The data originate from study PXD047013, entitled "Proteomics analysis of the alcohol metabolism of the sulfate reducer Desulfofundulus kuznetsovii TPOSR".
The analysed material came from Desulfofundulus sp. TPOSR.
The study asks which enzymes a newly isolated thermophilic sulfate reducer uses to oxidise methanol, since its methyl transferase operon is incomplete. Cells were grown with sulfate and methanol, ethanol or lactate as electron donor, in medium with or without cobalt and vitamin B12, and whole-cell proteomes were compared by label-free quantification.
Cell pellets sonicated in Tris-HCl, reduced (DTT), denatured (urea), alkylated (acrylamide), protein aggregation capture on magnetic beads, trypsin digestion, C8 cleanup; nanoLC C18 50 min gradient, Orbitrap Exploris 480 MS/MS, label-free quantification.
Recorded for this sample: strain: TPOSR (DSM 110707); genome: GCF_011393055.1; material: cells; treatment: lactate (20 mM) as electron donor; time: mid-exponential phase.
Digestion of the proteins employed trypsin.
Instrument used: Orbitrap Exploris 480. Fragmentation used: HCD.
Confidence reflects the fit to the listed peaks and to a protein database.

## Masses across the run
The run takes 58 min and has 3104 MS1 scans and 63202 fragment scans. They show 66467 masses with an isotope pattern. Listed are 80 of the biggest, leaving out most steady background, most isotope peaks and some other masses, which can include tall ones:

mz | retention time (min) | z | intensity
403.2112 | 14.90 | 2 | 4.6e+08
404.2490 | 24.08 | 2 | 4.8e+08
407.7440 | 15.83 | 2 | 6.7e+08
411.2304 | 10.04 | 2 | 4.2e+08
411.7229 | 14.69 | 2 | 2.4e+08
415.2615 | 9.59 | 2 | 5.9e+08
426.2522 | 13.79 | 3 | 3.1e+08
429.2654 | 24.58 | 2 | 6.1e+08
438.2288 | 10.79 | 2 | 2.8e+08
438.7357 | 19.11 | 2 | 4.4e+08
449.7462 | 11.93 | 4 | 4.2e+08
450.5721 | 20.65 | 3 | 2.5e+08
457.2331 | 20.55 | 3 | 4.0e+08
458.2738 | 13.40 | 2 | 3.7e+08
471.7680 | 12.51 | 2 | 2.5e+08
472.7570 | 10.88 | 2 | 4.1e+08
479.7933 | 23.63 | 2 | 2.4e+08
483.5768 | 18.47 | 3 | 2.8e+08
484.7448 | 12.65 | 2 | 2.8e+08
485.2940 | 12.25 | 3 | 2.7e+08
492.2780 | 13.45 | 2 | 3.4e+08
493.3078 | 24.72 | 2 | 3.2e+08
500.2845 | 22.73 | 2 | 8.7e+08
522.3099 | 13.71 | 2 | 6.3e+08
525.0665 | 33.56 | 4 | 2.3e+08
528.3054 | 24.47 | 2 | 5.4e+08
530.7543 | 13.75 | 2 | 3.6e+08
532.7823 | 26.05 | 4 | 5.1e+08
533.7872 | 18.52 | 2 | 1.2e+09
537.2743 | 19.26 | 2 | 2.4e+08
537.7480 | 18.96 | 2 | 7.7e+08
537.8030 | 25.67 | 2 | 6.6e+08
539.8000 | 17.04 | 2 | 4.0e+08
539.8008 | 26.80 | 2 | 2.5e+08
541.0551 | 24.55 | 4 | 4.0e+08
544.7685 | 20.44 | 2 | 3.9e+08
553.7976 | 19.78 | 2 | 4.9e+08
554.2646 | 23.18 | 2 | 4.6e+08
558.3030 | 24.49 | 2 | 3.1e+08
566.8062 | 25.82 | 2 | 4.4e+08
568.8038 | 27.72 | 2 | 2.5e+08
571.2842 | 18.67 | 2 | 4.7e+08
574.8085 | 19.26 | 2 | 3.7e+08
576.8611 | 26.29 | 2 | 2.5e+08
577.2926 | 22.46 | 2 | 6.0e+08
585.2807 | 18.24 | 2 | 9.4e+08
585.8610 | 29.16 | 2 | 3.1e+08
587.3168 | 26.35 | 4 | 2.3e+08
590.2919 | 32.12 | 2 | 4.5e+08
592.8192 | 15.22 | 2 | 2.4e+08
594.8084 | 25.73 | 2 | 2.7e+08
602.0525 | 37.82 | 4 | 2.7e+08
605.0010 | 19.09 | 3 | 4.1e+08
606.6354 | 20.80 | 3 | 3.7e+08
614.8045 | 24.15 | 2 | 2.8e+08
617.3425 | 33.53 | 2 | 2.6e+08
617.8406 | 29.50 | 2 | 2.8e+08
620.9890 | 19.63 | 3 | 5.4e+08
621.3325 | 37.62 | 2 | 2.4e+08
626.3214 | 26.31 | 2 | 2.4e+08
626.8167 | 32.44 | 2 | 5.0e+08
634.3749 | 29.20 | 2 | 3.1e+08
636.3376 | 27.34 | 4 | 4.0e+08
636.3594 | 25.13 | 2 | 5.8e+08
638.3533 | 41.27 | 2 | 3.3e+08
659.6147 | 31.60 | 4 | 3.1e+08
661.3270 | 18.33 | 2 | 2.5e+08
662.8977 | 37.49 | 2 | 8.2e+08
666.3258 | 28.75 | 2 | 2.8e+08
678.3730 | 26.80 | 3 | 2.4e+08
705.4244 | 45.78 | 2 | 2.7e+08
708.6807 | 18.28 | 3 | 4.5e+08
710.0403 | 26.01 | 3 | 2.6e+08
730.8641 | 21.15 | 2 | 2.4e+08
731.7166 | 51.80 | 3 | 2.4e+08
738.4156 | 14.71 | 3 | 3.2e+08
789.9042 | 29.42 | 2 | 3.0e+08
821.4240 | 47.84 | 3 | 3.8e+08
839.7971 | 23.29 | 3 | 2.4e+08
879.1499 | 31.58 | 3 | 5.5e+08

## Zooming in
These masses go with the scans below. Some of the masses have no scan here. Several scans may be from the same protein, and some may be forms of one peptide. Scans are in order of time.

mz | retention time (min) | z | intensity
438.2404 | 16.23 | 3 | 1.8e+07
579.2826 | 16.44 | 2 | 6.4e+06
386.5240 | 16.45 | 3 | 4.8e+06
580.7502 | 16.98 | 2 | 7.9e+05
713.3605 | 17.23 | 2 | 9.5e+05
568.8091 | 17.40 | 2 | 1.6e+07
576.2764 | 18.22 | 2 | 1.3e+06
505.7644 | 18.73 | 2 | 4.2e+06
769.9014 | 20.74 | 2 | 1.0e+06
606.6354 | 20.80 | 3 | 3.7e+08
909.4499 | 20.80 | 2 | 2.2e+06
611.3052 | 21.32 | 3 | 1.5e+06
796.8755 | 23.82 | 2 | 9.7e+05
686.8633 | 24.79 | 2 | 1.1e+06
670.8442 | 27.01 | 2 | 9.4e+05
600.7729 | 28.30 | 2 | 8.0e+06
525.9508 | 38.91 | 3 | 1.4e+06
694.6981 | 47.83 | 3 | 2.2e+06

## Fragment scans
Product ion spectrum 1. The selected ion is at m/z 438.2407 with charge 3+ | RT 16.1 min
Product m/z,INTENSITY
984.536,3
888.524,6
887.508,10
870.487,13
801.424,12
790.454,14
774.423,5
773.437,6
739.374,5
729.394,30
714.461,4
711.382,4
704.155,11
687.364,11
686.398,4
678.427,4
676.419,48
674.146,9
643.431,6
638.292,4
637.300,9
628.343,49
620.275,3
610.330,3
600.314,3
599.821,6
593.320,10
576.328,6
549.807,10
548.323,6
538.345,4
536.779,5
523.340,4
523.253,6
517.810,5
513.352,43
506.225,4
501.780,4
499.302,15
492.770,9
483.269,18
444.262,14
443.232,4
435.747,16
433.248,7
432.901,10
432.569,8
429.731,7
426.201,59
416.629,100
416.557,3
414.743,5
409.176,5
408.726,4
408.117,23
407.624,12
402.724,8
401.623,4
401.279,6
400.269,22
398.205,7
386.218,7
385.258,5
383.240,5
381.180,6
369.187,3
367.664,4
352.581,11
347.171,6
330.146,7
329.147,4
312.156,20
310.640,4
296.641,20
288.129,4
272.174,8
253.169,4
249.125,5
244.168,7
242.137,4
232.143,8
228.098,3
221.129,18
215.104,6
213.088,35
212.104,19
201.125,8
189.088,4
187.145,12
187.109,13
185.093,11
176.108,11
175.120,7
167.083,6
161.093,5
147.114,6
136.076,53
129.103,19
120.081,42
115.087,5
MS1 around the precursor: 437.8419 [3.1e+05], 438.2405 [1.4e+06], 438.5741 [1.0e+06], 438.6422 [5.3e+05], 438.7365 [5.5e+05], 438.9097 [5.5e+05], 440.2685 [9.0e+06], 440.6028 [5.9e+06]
Peaks accounted for:
y1+: 147.114
y2+: 244.168
y3+: 400.269
y4+: 513.352
y5+: 676.419
y6+: 790.454
y7+: 887.508
y7++: 444.262
b2+: 213.088
b3+: 312.156
b4+: 426.201
b5+: 523.253
b6+: 637.300
y1-H2O+: 129.103
y3-NH3+: 383.240
y6-NH3+: 773.437
y7-NH3+: 870.487
y7-NH3++: 435.747
y8-NH3+: 984.536
y8-NH3++: 492.770
y10-NH3++: 599.821
b4-NH3+: 409.176
b5-NH3+: 506.225
b6-NH3+: 620.275
a2+: 185.093
a4+: 398.205
precursor-NH3+++: 432.569
int(DVN): 329.147
imm Y: 136.076
precursor-NH3+++ isotope: 432.901
Peptide candidates:
1. PDVNPNYIRPK, confident

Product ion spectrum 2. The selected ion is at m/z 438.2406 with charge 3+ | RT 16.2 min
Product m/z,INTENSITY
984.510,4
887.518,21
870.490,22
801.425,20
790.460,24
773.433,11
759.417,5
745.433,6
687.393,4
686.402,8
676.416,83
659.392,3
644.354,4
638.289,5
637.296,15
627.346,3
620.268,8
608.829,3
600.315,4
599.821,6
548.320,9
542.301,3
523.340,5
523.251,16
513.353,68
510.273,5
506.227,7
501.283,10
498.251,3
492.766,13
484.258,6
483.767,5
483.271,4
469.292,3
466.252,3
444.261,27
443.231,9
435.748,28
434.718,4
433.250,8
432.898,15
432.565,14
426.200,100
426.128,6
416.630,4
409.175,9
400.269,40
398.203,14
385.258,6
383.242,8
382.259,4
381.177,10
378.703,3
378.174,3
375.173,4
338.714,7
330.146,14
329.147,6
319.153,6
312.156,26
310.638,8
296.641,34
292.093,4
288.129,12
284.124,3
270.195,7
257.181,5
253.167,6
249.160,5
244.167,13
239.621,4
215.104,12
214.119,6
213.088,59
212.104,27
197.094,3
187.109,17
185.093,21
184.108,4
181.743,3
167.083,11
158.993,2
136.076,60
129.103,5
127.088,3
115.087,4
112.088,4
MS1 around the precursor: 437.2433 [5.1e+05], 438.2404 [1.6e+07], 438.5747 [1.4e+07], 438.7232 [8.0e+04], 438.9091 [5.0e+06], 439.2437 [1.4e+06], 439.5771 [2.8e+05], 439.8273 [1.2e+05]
Same precursor as scan 1 and at about the same time. Recurring here: scan 1's b6+, y2+, y3+, y4+, y5+, y6+, y7+ and y7++.
Peaks accounted for:
y2+: 244.167
y3+: 400.269
y4+: 513.353
y4++: 257.181
y5+: 676.416
y5++: 338.714
y6+: 790.460
y7+: 887.518
y7++: 444.261
y8++: 501.283
b2+: 213.088
b3+: 312.156
b4+: 426.200
b5+: 523.251
b6+: 637.296
y1-H2O+: 129.103
y3-H2O+: 382.259
y3-NH3+: 383.242
y5-NH3+: 659.392
y6-NH3+: 773.433
y7-NH3+: 870.490
y7-NH3++: 435.748
y8-NH3++: 492.766
y9-NH3++: 542.301
y10-NH3++: 599.821
b4-NH3+: 409.175
b5-NH3+: 506.227
b6-NH3+: 620.268
a2+: 185.093
a4+: 398.203
precursor-NH3+++: 432.565
int(NP-CO): 184.108
int(DV-CO): 187.109
int(NP): 212.104
int(VN): 214.119
int(DV): 215.104
int(IR): 270.195
int(DVN): 329.147
int(PNYIR): 644.354
imm R-NH3: 112.088
imm Y: 136.076
precursor-NH3+++ isotope: 432.898
Peptide candidates:
1. PDVNPNYIRPK, confident

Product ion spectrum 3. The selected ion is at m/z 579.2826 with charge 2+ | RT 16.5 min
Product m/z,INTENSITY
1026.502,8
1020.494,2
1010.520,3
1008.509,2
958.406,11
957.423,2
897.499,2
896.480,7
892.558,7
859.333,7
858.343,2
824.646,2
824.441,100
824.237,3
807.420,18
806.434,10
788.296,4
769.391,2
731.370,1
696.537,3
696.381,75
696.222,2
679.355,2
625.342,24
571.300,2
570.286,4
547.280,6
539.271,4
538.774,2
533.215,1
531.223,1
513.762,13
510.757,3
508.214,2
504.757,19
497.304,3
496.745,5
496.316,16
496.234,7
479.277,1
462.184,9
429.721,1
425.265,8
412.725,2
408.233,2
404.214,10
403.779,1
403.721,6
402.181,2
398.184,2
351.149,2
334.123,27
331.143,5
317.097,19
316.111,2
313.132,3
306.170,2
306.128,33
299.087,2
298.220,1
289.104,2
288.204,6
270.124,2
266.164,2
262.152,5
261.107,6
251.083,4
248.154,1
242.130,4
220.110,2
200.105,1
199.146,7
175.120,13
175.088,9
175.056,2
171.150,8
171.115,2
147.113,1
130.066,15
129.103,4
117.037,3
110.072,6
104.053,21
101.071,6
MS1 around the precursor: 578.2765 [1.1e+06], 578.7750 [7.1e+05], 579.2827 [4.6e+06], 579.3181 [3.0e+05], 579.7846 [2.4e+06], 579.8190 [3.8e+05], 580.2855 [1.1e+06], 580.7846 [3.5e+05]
Peaks accounted for:
y1+: 175.120
y2+: 288.204
y3+: 425.265
y5+: 625.342
y6+: 696.381
y7+: 824.441
y7++: 412.725
y8+: 1010.520
b2+: 334.123
b3+: 462.184
b4+: 533.215
y3-NH3+: 408.233
y4-NH3+: 479.277
y6-NH3+: 679.355
y7-H2O+: 806.434
y7-NH3+: 807.420
y7-H2O++: 403.721
y7-NH3++: 404.214
b2-CH4SO+: 270.124
b2-H2O+: 316.111
b3-CH4SO+: 398.184
a2+: 306.128
precursor-CH4SO++: 547.280
int(QA): 200.105
imm Q: 101.071
imm M: 104.053
imm H: 110.072
Peptide candidates:
1. M[Oxidation]WQAEAHIR, probable
2. MW[Oxidation]QAEAHIR, unlikely
Too few site-determining ions to place the modification firmly.

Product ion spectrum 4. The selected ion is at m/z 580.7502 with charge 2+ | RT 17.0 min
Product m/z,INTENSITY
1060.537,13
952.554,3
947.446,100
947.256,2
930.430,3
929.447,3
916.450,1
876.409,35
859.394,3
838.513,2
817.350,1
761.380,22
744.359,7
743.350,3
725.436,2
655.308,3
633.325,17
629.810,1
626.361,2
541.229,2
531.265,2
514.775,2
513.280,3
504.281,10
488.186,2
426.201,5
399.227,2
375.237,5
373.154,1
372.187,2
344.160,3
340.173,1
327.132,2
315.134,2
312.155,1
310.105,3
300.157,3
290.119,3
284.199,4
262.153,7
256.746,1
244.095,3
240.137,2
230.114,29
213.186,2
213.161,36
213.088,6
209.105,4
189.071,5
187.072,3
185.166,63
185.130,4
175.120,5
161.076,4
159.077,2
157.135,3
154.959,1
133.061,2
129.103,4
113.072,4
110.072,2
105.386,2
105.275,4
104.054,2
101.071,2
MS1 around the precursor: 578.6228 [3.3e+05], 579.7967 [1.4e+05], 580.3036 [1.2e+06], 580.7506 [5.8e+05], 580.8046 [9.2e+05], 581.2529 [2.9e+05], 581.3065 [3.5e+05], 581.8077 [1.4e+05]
Peaks accounted for:
y1+: 133.061
y2+: 230.114
y3+: 344.160
y6+: 655.308
b2+: 189.071
b3+: 290.119
b8+: 817.350
y2-NH3+: 213.088
y3-NH3+: 327.132
y4-NH3+: 426.201
y5-NH3+: 541.229
b4-H2O+: 373.154
b5-H2O+: 488.186
a2+: 161.076
imm M: 104.054
Peptide candidates:
1. GMTTDPDVNPN, probable

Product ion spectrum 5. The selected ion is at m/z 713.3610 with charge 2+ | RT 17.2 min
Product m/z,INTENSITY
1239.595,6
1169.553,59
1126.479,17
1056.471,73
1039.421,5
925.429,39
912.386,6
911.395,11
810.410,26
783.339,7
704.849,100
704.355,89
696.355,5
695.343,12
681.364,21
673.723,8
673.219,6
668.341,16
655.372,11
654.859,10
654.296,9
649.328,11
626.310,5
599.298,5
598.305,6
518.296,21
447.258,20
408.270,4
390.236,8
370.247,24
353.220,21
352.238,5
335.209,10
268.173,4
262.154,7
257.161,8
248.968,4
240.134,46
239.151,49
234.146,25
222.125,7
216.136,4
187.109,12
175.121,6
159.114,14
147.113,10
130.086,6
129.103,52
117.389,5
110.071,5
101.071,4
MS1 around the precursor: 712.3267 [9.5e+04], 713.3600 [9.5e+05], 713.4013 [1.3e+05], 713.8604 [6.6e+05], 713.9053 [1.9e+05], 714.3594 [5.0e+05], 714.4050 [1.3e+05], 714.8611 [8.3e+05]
Peaks accounted for:
y1+: 147.113
y2+: 234.146
y4+: 390.236
y5+: 447.258
y6+: 518.296
y7+: 681.364
y8+: 810.410
y9+: 925.429
y10+: 1056.471
y11+: 1169.553
y12++: 649.328
b2+: 257.161
b3+: 370.247
y1-H2O+: 129.103
y1-NH3+: 130.086
y2-H2O+: 216.136
b2-H2O+: 239.151
b2-NH3+: 240.134
b3-H2O+: 352.238
b3-NH3+: 353.220
b5-H2O+: 598.305
a1+: 101.071
precursor-H2O++: 704.355
precursor-NH3++: 704.849
int(VS-CO): 159.114
int(VS): 187.109
Peptide candidates:
1. QKIMDEYAGGVSK, confident

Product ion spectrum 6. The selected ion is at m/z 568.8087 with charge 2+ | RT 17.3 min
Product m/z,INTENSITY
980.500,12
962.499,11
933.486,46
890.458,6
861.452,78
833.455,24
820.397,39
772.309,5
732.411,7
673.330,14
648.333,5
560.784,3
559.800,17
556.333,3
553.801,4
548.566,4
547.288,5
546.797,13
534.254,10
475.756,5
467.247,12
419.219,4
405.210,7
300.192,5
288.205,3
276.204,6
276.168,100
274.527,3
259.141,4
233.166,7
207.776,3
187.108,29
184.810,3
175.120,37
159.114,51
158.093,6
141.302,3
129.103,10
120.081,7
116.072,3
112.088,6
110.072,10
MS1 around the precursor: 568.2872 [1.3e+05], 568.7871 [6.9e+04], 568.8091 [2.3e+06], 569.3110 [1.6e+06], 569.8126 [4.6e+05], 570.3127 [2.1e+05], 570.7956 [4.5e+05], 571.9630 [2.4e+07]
Peaks accounted for:
y1+: 175.120
y2+: 276.168
y3+: 405.210
y4+: 534.254
y6++: 419.219
y7++: 475.756
b2+: 187.108
b3+: 300.192
b6+: 732.411
b7+: 861.452
b8+: 962.499
y1-NH3+: 158.093
y2-NH3+: 259.141
y5-NH3+: 673.330
y6-NH3+: 820.397
y7-NH3+: 933.486
y7-NH3++: 467.247
a2+: 159.114
a7+: 833.455
precursor-H2O++: 559.800
imm R-NH3: 112.088
imm F: 120.081
Peptide candidates:
1. SVLFREETR, confident

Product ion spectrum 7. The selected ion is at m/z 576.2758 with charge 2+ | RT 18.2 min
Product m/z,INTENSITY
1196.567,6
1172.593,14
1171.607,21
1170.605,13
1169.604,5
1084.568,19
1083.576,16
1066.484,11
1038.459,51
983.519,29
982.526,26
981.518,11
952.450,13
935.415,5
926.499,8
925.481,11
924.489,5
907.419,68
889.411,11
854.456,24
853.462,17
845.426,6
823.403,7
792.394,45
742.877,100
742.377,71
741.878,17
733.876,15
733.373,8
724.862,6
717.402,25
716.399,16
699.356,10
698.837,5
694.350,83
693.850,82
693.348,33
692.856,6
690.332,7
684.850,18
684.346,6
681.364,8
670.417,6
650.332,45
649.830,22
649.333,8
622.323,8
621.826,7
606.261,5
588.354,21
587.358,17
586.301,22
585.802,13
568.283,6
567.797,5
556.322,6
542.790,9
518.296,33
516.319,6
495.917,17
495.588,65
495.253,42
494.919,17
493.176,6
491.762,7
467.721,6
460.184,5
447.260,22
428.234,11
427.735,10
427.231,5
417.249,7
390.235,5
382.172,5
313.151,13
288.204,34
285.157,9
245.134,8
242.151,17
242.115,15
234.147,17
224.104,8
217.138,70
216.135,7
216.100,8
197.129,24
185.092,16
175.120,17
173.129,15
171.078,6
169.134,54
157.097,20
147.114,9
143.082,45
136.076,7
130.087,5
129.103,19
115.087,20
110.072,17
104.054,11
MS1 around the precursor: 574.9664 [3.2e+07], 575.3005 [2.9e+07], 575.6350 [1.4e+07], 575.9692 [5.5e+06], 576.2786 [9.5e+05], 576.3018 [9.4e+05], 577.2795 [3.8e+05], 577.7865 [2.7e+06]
Compared with scan 5, this peptide measures about 274.17 Da lighter. Shared peaks include scan 5's y1+, y2+, y4+, y5+, y6+ and y7+.
Peaks accounted for:
y1+: 147.114
y2+: 234.147
y4+: 390.235
y5+: 447.260
y6+: 518.296
y7+: 681.364
y8+: 792.394
y9+: 907.419
y10+: 1038.459
b2+: 245.134
y1-H2O+: 129.103
y1-NH3+: 130.087
y2-H2O+: 216.135
y9-H2O+: 889.411
a2+: 217.138
imm M: 104.054
imm Y: 136.076
Peptide candidates:
1. IMDE[Dehydrated]YAGGVSK, likely
2. IMD[Dehydrated]EYAGGVSK, unlikely
Too few site-determining ions to place the modification firmly.

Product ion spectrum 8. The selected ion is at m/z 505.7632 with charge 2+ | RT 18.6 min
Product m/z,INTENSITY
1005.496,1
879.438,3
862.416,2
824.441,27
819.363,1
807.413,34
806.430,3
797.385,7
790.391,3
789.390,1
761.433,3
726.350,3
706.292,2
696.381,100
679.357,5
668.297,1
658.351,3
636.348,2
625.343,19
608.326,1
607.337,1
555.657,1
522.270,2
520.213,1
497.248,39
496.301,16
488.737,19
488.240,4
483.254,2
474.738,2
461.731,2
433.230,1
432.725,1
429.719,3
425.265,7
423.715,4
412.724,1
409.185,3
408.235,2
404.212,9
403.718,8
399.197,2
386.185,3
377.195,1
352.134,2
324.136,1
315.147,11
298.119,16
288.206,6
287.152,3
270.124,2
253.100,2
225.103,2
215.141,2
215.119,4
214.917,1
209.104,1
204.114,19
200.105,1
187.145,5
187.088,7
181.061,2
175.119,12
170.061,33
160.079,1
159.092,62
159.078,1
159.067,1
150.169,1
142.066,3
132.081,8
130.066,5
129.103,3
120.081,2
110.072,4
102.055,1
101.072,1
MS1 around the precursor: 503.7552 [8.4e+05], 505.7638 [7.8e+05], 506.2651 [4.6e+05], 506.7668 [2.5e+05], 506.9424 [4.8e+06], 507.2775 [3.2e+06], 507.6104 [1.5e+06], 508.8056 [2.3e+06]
Compared with scan 3, the neutral mass is about 147.04 Da lighter. Recurring here: that scan's y1+, y2+, y3+, y5+, y6+, y7+ and y7++. Moved by the same mass: that scan's b3+ to 315.147 (b2+ here), b4+ to 386.185 (b3+ here).
Peaks accounted for:
y1+: 175.119
y2+: 288.206
y3+: 425.265
y4+: 496.301
y5+: 625.343
y6+: 696.381
y7+: 824.441
y7++: 412.724
b2+: 315.147
b3+: 386.185
y3-NH3+: 408.235
y5-H2O+: 607.337
y6-NH3+: 679.357
y7-H2O+: 806.430
y7-NH3+: 807.413
y7-H2O++: 403.718
y7-NH3++: 404.212
b2-NH3+: 298.119
b6-NH3+: 706.292
a2+: 287.152
precursor-NH3++: 497.248
int(QA): 200.105
int(AH): 209.104
int(AEAH): 409.185
imm Q: 101.072
imm E: 102.055
imm H: 110.072
imm W: 159.092
Peptide candidates:
1. WQAEAHIR, confident

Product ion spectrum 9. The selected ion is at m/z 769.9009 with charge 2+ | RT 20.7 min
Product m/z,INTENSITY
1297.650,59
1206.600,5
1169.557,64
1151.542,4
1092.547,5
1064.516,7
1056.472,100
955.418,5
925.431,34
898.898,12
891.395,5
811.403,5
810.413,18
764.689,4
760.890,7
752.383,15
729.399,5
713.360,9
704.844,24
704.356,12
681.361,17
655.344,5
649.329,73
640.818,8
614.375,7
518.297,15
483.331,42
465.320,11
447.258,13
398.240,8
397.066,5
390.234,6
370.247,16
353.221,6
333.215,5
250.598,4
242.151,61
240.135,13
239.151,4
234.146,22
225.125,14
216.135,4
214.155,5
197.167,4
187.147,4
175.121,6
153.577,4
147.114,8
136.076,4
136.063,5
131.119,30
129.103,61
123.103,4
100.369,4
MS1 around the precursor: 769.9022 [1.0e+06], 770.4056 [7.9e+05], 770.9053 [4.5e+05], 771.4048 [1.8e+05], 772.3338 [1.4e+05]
Against scan 5, this peptide measures about 113.08 Da heavier. The peaks in common include that scan's y4+, y5+, y6+, y7+, y9+, y10+, y11+ and y12++. Shifted by that mass: that scan's b2+ to 370.247 (b3+ here), b3+ to 483.331 (b4+ here).
Peaks accounted for:
y1+: 147.114
y2+: 234.146
y3+: 333.215
y4+: 390.234
y5+: 447.258
y6+: 518.297
y7+: 681.361
y9+: 925.431
y10+: 1056.472
y11+: 1169.557
y12+: 1297.650
y12++: 649.329
y13++: 713.360
b2+: 242.151
b3+: 370.247
b4+: 483.331
b5+: 614.375
b6+: 729.399
b9+: 1092.547
b11+: 1206.600
y1-H2O+: 129.103
y2-H2O+: 216.135
y11-H2O+: 1151.542
y12-NH3++: 640.818
y13-H2O++: 704.356
y13-NH3++: 704.844
b2-NH3+: 225.125
b3-NH3+: 353.221
b4-H2O+: 465.320
a2+: 214.155
precursor-H2O++: 760.890
imm Y: 136.076
Peptide candidates:
1. LQKIMDEYAGGVSK, confident

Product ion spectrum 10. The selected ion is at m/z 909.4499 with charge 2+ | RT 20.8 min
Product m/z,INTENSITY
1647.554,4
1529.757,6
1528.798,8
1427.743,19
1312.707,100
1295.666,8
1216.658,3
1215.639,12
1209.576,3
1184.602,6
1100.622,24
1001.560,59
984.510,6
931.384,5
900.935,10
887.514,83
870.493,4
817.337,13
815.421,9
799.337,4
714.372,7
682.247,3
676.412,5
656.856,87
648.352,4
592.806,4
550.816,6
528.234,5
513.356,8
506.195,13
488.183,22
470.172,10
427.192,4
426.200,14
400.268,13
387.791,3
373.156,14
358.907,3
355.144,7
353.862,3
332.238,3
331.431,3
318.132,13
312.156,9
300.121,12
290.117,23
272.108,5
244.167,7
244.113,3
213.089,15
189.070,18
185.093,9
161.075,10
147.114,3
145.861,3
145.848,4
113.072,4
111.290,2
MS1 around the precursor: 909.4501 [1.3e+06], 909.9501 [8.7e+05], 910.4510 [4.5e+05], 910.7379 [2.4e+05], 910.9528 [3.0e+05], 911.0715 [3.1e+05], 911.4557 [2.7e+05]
Compared with scan 1, this peptide measures about 505.18 Da heavier. Recurring here: that scan's y1+, y2+, y3+, y4+, y5+ and y7+. Shifted by that mass: scan 1's b3+ to 817.337 (b8+ here), b4+ to 931.384 (b9+ here).
Peaks accounted for:
y1+: 147.114
y2+: 244.167
y3+: 400.268
y4+: 513.356
y5+: 676.412
y7+: 887.514
y8+: 1001.560
y9+: 1100.622
y9++: 550.816
y10+: 1215.639
y11+: 1312.707
y11++: 656.856
y12+: 1427.743
y12++: 714.372
y13+: 1528.798
y14++: 815.421
b2+: 189.070
b3+: 290.117
b5+: 506.195
b8+: 817.337
b9+: 931.384
y7-NH3+: 870.493
y11-NH3+: 1295.666
y11-NH3++: 648.352
b3-H2O+: 272.108
b4-H2O+: 373.156
b5-H2O+: 488.183
b8-H2O+: 799.337
a2+: 161.075
precursor-NH3++: 900.935
int(DP-CO): 185.093
int(DP): 213.089
int(TTD-H2O): 300.121
int(PDV): 312.156
int(TTD): 318.132
int(PDVN): 426.200
Peptide candidates:
1. GMTTDPDVNPNYIRPK, confident

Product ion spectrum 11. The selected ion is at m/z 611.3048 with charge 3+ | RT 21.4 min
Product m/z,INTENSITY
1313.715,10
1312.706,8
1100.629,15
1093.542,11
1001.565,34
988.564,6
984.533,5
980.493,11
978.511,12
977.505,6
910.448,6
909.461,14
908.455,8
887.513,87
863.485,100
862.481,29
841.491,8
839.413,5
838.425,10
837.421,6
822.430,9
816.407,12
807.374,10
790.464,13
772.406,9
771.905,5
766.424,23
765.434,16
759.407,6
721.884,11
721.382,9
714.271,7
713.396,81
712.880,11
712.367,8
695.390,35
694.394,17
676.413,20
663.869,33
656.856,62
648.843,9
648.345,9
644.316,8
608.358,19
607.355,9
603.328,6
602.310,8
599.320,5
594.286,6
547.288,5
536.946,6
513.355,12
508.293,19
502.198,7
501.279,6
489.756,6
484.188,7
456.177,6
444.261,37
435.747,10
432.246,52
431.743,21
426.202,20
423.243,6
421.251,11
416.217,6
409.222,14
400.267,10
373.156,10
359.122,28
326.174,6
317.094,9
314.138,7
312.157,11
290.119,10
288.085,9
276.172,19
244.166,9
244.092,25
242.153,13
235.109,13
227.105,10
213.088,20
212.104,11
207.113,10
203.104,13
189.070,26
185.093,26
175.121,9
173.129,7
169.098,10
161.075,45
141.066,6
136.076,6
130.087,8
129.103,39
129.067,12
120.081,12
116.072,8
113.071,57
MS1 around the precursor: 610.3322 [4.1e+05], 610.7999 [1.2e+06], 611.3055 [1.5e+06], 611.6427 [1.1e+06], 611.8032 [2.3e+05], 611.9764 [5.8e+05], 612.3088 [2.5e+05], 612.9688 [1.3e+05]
Peaks accounted for: none made
Peptide candidates: no confident match

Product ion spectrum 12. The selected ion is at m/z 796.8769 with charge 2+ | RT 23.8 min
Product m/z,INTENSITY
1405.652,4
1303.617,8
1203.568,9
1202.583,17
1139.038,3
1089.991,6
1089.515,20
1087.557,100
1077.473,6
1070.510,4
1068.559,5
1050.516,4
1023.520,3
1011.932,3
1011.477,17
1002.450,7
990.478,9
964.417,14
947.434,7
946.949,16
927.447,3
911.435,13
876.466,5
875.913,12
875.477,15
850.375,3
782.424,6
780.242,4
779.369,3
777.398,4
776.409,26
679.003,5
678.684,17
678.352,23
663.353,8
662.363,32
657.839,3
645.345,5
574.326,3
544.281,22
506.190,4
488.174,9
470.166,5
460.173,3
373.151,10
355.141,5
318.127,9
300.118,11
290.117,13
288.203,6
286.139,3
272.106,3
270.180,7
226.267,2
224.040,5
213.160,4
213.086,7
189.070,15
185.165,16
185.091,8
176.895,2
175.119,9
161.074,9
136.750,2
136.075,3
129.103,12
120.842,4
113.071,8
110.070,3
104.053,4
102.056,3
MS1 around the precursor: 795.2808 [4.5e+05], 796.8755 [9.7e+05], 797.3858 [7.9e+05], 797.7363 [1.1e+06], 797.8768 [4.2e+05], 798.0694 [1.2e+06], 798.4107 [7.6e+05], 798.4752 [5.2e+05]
Compared with scan 10, this peptide measures about 225.15 Da lighter. Recurring here: scan 10's b2+, b3+ and b5+. Shifted by that mass: that scan's y3+ to 175.119 (y1+ here), y4+ to 288.203 (y2+ here), y7+ to 662.363 (y5+ here), y8+ to 776.409 (y6+ here), y9+ to 875.477 (y7+ here).
Peaks accounted for:
y1+: 175.119
y2+: 288.203
y5+: 662.363
y6+: 776.409
y7+: 875.477
y9+: 1087.557
y9++: 544.281
y10+: 1202.583
y11+: 1303.617
b2+: 189.070
b3+: 290.117
b5+: 506.190
y5-NH3+: 645.345
b3-H2O+: 272.106
b4-H2O+: 373.151
b5-H2O+: 488.174
a2+: 161.074
int(DP-CO): 185.091
int(DP): 213.086
imm M: 104.053
imm Y: 136.075
Peptide candidates:
1. GMTTDPDVNPNYIR, confident

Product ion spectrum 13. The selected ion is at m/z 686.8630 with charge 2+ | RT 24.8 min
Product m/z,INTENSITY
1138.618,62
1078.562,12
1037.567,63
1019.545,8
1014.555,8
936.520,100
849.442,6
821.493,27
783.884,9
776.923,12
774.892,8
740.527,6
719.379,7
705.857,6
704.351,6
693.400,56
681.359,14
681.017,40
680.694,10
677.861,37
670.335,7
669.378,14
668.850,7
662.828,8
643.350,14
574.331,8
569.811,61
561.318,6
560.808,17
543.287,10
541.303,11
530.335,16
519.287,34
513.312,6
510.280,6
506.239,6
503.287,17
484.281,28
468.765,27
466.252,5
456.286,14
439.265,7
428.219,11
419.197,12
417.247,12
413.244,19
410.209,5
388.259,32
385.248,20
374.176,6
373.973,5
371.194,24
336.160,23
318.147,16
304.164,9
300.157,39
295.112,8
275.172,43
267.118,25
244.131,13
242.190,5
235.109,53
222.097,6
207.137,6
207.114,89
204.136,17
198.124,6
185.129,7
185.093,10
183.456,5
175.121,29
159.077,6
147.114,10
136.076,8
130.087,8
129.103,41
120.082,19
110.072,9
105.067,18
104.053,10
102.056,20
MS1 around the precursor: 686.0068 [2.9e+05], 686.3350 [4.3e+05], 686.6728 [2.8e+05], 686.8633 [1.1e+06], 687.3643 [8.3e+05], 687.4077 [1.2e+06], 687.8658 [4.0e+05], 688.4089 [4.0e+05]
Peaks accounted for:
y1+: 175.121
y2+: 304.164
y3+: 417.247
y4+: 530.335
y5+: 693.400
y6+: 821.493
y7+: 936.520
y7++: 468.765
y8+: 1037.567
y8++: 519.287
y9+: 1138.618
y9++: 569.811
y10++: 643.350
b2+: 235.109
b3+: 336.160
y4-NH3+: 513.312
y8-H2O+: 1019.545
y8-H2O++: 510.280
y9-H2O++: 560.808
b3-H2O+: 318.147
b4-H2O+: 419.197
a2+: 207.114
precursor-H2O++: 677.861
int(N[Deamidated]K): 244.131
imm E: 102.056
imm F: 120.082
imm Y: 136.076
Peptide candidates:
1. SFTTN[Deamidated]KYLLER, confident

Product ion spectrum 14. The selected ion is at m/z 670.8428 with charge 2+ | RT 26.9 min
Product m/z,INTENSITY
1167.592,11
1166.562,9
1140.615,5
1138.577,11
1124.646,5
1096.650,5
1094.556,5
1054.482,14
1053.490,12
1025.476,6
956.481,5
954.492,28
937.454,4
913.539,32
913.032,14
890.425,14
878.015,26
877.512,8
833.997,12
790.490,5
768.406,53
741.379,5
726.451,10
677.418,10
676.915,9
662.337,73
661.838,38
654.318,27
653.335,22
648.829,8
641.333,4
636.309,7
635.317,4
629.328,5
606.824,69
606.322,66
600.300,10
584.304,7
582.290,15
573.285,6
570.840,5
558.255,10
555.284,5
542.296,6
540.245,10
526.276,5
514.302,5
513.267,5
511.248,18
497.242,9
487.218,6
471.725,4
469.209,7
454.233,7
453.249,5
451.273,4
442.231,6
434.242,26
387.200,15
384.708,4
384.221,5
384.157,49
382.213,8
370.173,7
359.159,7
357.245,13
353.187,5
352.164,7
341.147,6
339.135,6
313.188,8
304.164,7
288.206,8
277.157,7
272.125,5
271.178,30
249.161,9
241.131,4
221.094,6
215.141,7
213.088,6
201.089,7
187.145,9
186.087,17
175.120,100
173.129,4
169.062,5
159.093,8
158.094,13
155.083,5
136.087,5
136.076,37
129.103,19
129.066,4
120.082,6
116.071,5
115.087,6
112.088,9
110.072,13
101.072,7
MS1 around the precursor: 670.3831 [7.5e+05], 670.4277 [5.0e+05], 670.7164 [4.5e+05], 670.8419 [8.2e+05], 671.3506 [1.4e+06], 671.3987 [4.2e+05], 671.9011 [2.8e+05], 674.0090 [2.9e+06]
Peaks accounted for:
y1+: 175.120
y2+: 288.206
y3+: 451.273
y6+: 768.406
y6++: 384.708
y7+: 954.492
y9++: 606.322
b3+: 387.200
b4+: 573.285
b7+: 890.425
b8+: 1053.490
b9+: 1166.562
y1-NH3+: 158.094
y2-NH3+: 271.178
y3-NH3+: 434.242
y5-NH3+: 654.318
y7-NH3+: 937.454
b2-H2O+: 213.088
b3-NH3+: 370.173
a9+: 1138.577
precursor-H2O++: 661.838
precursor-NH3++: 662.337
int(PG): 155.083
int(GY): 221.094
int(YI-CO): 249.161
int(YI): 277.157
int(GYY): 384.157
int(GYYI): 497.242
imm R-NH3: 112.088
imm Y: 136.076
imm W: 159.093
y9++ isotope: 606.824
Peptide candidates:
1. ETRWPGYYIR, confident

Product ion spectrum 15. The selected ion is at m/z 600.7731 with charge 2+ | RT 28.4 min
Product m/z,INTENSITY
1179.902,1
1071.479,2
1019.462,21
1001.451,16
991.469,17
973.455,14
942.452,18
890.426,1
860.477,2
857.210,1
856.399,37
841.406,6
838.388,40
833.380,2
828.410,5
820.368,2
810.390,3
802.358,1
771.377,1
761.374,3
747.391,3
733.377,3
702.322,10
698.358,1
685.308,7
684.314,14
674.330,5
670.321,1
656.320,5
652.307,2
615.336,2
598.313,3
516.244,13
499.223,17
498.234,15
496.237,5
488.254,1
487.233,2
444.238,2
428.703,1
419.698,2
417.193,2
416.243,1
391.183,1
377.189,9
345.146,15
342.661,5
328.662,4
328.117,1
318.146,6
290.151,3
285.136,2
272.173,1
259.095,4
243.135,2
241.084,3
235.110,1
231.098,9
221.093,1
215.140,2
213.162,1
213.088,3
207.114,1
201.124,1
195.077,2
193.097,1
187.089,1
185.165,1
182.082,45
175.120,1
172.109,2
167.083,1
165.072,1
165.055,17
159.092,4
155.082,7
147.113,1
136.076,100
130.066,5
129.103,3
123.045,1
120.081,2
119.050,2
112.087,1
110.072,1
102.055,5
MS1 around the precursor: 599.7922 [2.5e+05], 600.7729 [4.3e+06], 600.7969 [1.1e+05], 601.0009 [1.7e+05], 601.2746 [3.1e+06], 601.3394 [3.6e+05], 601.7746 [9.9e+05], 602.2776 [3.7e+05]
Peaks accounted for:
y1+: 182.082
y2+: 345.146
y4+: 499.223
y5+: 685.308
y6+: 841.406
y7+: 942.452
b2+: 259.095
b4+: 516.244
b5+: 702.322
b7+: 856.399
b7++: 428.703
b8+: 1019.462
b2-H2O+: 241.084
b4-H2O+: 498.234
b5-H2O+: 684.314
b5-H2O++: 342.661
b6-H2O++: 391.183
b7-H2O+: 838.388
b7-H2O++: 419.698
b8-H2O+: 1001.451
a1+: 102.055
a2+: 231.098
a5+: 674.330
a8+: 991.469
int(PG): 155.082
int(GY-CO): 193.097
int(GY): 221.093
int(PGY): 318.146
int(TRW): 444.238
imm R-NH3: 112.087
imm Y: 136.076
imm W: 159.092
Peptide candidates:
1. EETRWPGYY, confident

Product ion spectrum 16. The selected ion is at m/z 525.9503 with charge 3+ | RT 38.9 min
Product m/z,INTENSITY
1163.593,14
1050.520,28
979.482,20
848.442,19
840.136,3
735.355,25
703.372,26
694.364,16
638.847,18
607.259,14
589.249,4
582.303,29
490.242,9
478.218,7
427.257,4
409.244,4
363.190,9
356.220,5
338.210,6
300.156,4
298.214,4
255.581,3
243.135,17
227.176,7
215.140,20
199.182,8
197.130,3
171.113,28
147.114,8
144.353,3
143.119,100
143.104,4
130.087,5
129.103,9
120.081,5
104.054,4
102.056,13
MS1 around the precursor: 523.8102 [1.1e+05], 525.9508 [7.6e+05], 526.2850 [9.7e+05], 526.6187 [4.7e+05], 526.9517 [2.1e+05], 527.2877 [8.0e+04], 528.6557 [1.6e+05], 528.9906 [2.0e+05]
Peaks accounted for:
y1+: 147.114
y3+: 363.190
y4+: 478.218
y5+: 607.259
y6+: 735.355
y7+: 848.442
y8+: 979.482
y8++: 490.242
y9+: 1050.520
y10+: 1163.593
y10++: 582.303
y11++: 638.847
y12++: 703.372
b2+: 171.113
b3+: 300.156
y1-H2O+: 129.103
y1-NH3+: 130.087
y5-H2O+: 589.249
y12-H2O++: 694.364
a2+: 143.119
int(LL-CO): 199.182
int(LE-CO): 215.140
int(LL): 227.176
int(LE): 243.135
int(LLA): 298.214
int(LEL-H2O): 338.210
int(LEL): 356.220
int(ELLA): 427.257
imm E: 102.056
imm M: 104.054
Peptide candidates:
1. GLELLAMLKEDSEK, confident

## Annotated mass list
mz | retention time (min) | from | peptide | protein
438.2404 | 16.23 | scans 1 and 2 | PDVNPNYIRPK | Adenylylsulfate reductase subunit A (A0A1M6L506)
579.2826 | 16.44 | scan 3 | M[Oxidation]WQAEAHIR (site uncertain) | Adenylylsulfate reductase subunit A (A0A1M6L506)
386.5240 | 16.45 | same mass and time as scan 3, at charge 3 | M[Oxidation]WQAEAHIR (site uncertain) | Adenylylsulfate reductase subunit A (A0A1M6L506)
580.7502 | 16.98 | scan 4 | GMTTDPDVNPN | Adenylylsulfate reductase subunit A (A0A1M6L506)
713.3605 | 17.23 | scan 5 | QKIMDEYAGGVSK | Adenylylsulfate reductase subunit A (A0A1M6L506)
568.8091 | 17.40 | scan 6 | SVLFREETR | Adenylylsulfate reductase subunit A (A0A1M6L506)
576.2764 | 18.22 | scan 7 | IMDE[Dehydrated]YAGGVSK (site uncertain) | Adenylylsulfate reductase subunit A (A0A1M6L506)
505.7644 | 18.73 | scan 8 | WQAEAHIR | Adenylylsulfate reductase subunit A (A0A1M6L506)
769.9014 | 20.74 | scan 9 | LQKIMDEYAGGVSK | Adenylylsulfate reductase subunit A (A0A1M6L506)
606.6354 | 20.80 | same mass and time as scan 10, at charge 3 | GMTTDPDVNPNYIRPK | Adenylylsulfate reductase subunit A (A0A1M6L506)
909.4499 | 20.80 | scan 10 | GMTTDPDVNPNYIRPK | Adenylylsulfate reductase subunit A (A0A1M6L506)
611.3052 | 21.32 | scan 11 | unlabelled | -
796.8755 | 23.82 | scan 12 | GMTTDPDVNPNYIR | Adenylylsulfate reductase subunit A (A0A1M6L506)
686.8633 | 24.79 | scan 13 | SFTTN[Deamidated]KYLLER | Adenylylsulfate reductase subunit A (A0A1M6L506)
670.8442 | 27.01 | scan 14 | ETRWPGYYIR | Adenylylsulfate reductase subunit A (A0A1M6L506)
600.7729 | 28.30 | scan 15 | EETRWPGYY | Adenylylsulfate reductase subunit A (A0A1M6L506)
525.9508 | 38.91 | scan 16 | GLELLAMLKEDSEK | Adenylylsulfate reductase subunit A (A0A1M6L506)
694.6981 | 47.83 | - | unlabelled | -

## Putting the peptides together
- Scans 1, 2, 3, 4, 5, 6, 7, 8, 9, 10, 12, 13, 14, 15 and 16: 14 peptides of Adenylylsulfate reductase subunit A (SAMN02745219_03058, A0A1M6L506, Desulfofundulus thermosubterraneus). These scans cover residues 487-502, 508-546 and 565-589 of its 627 residues.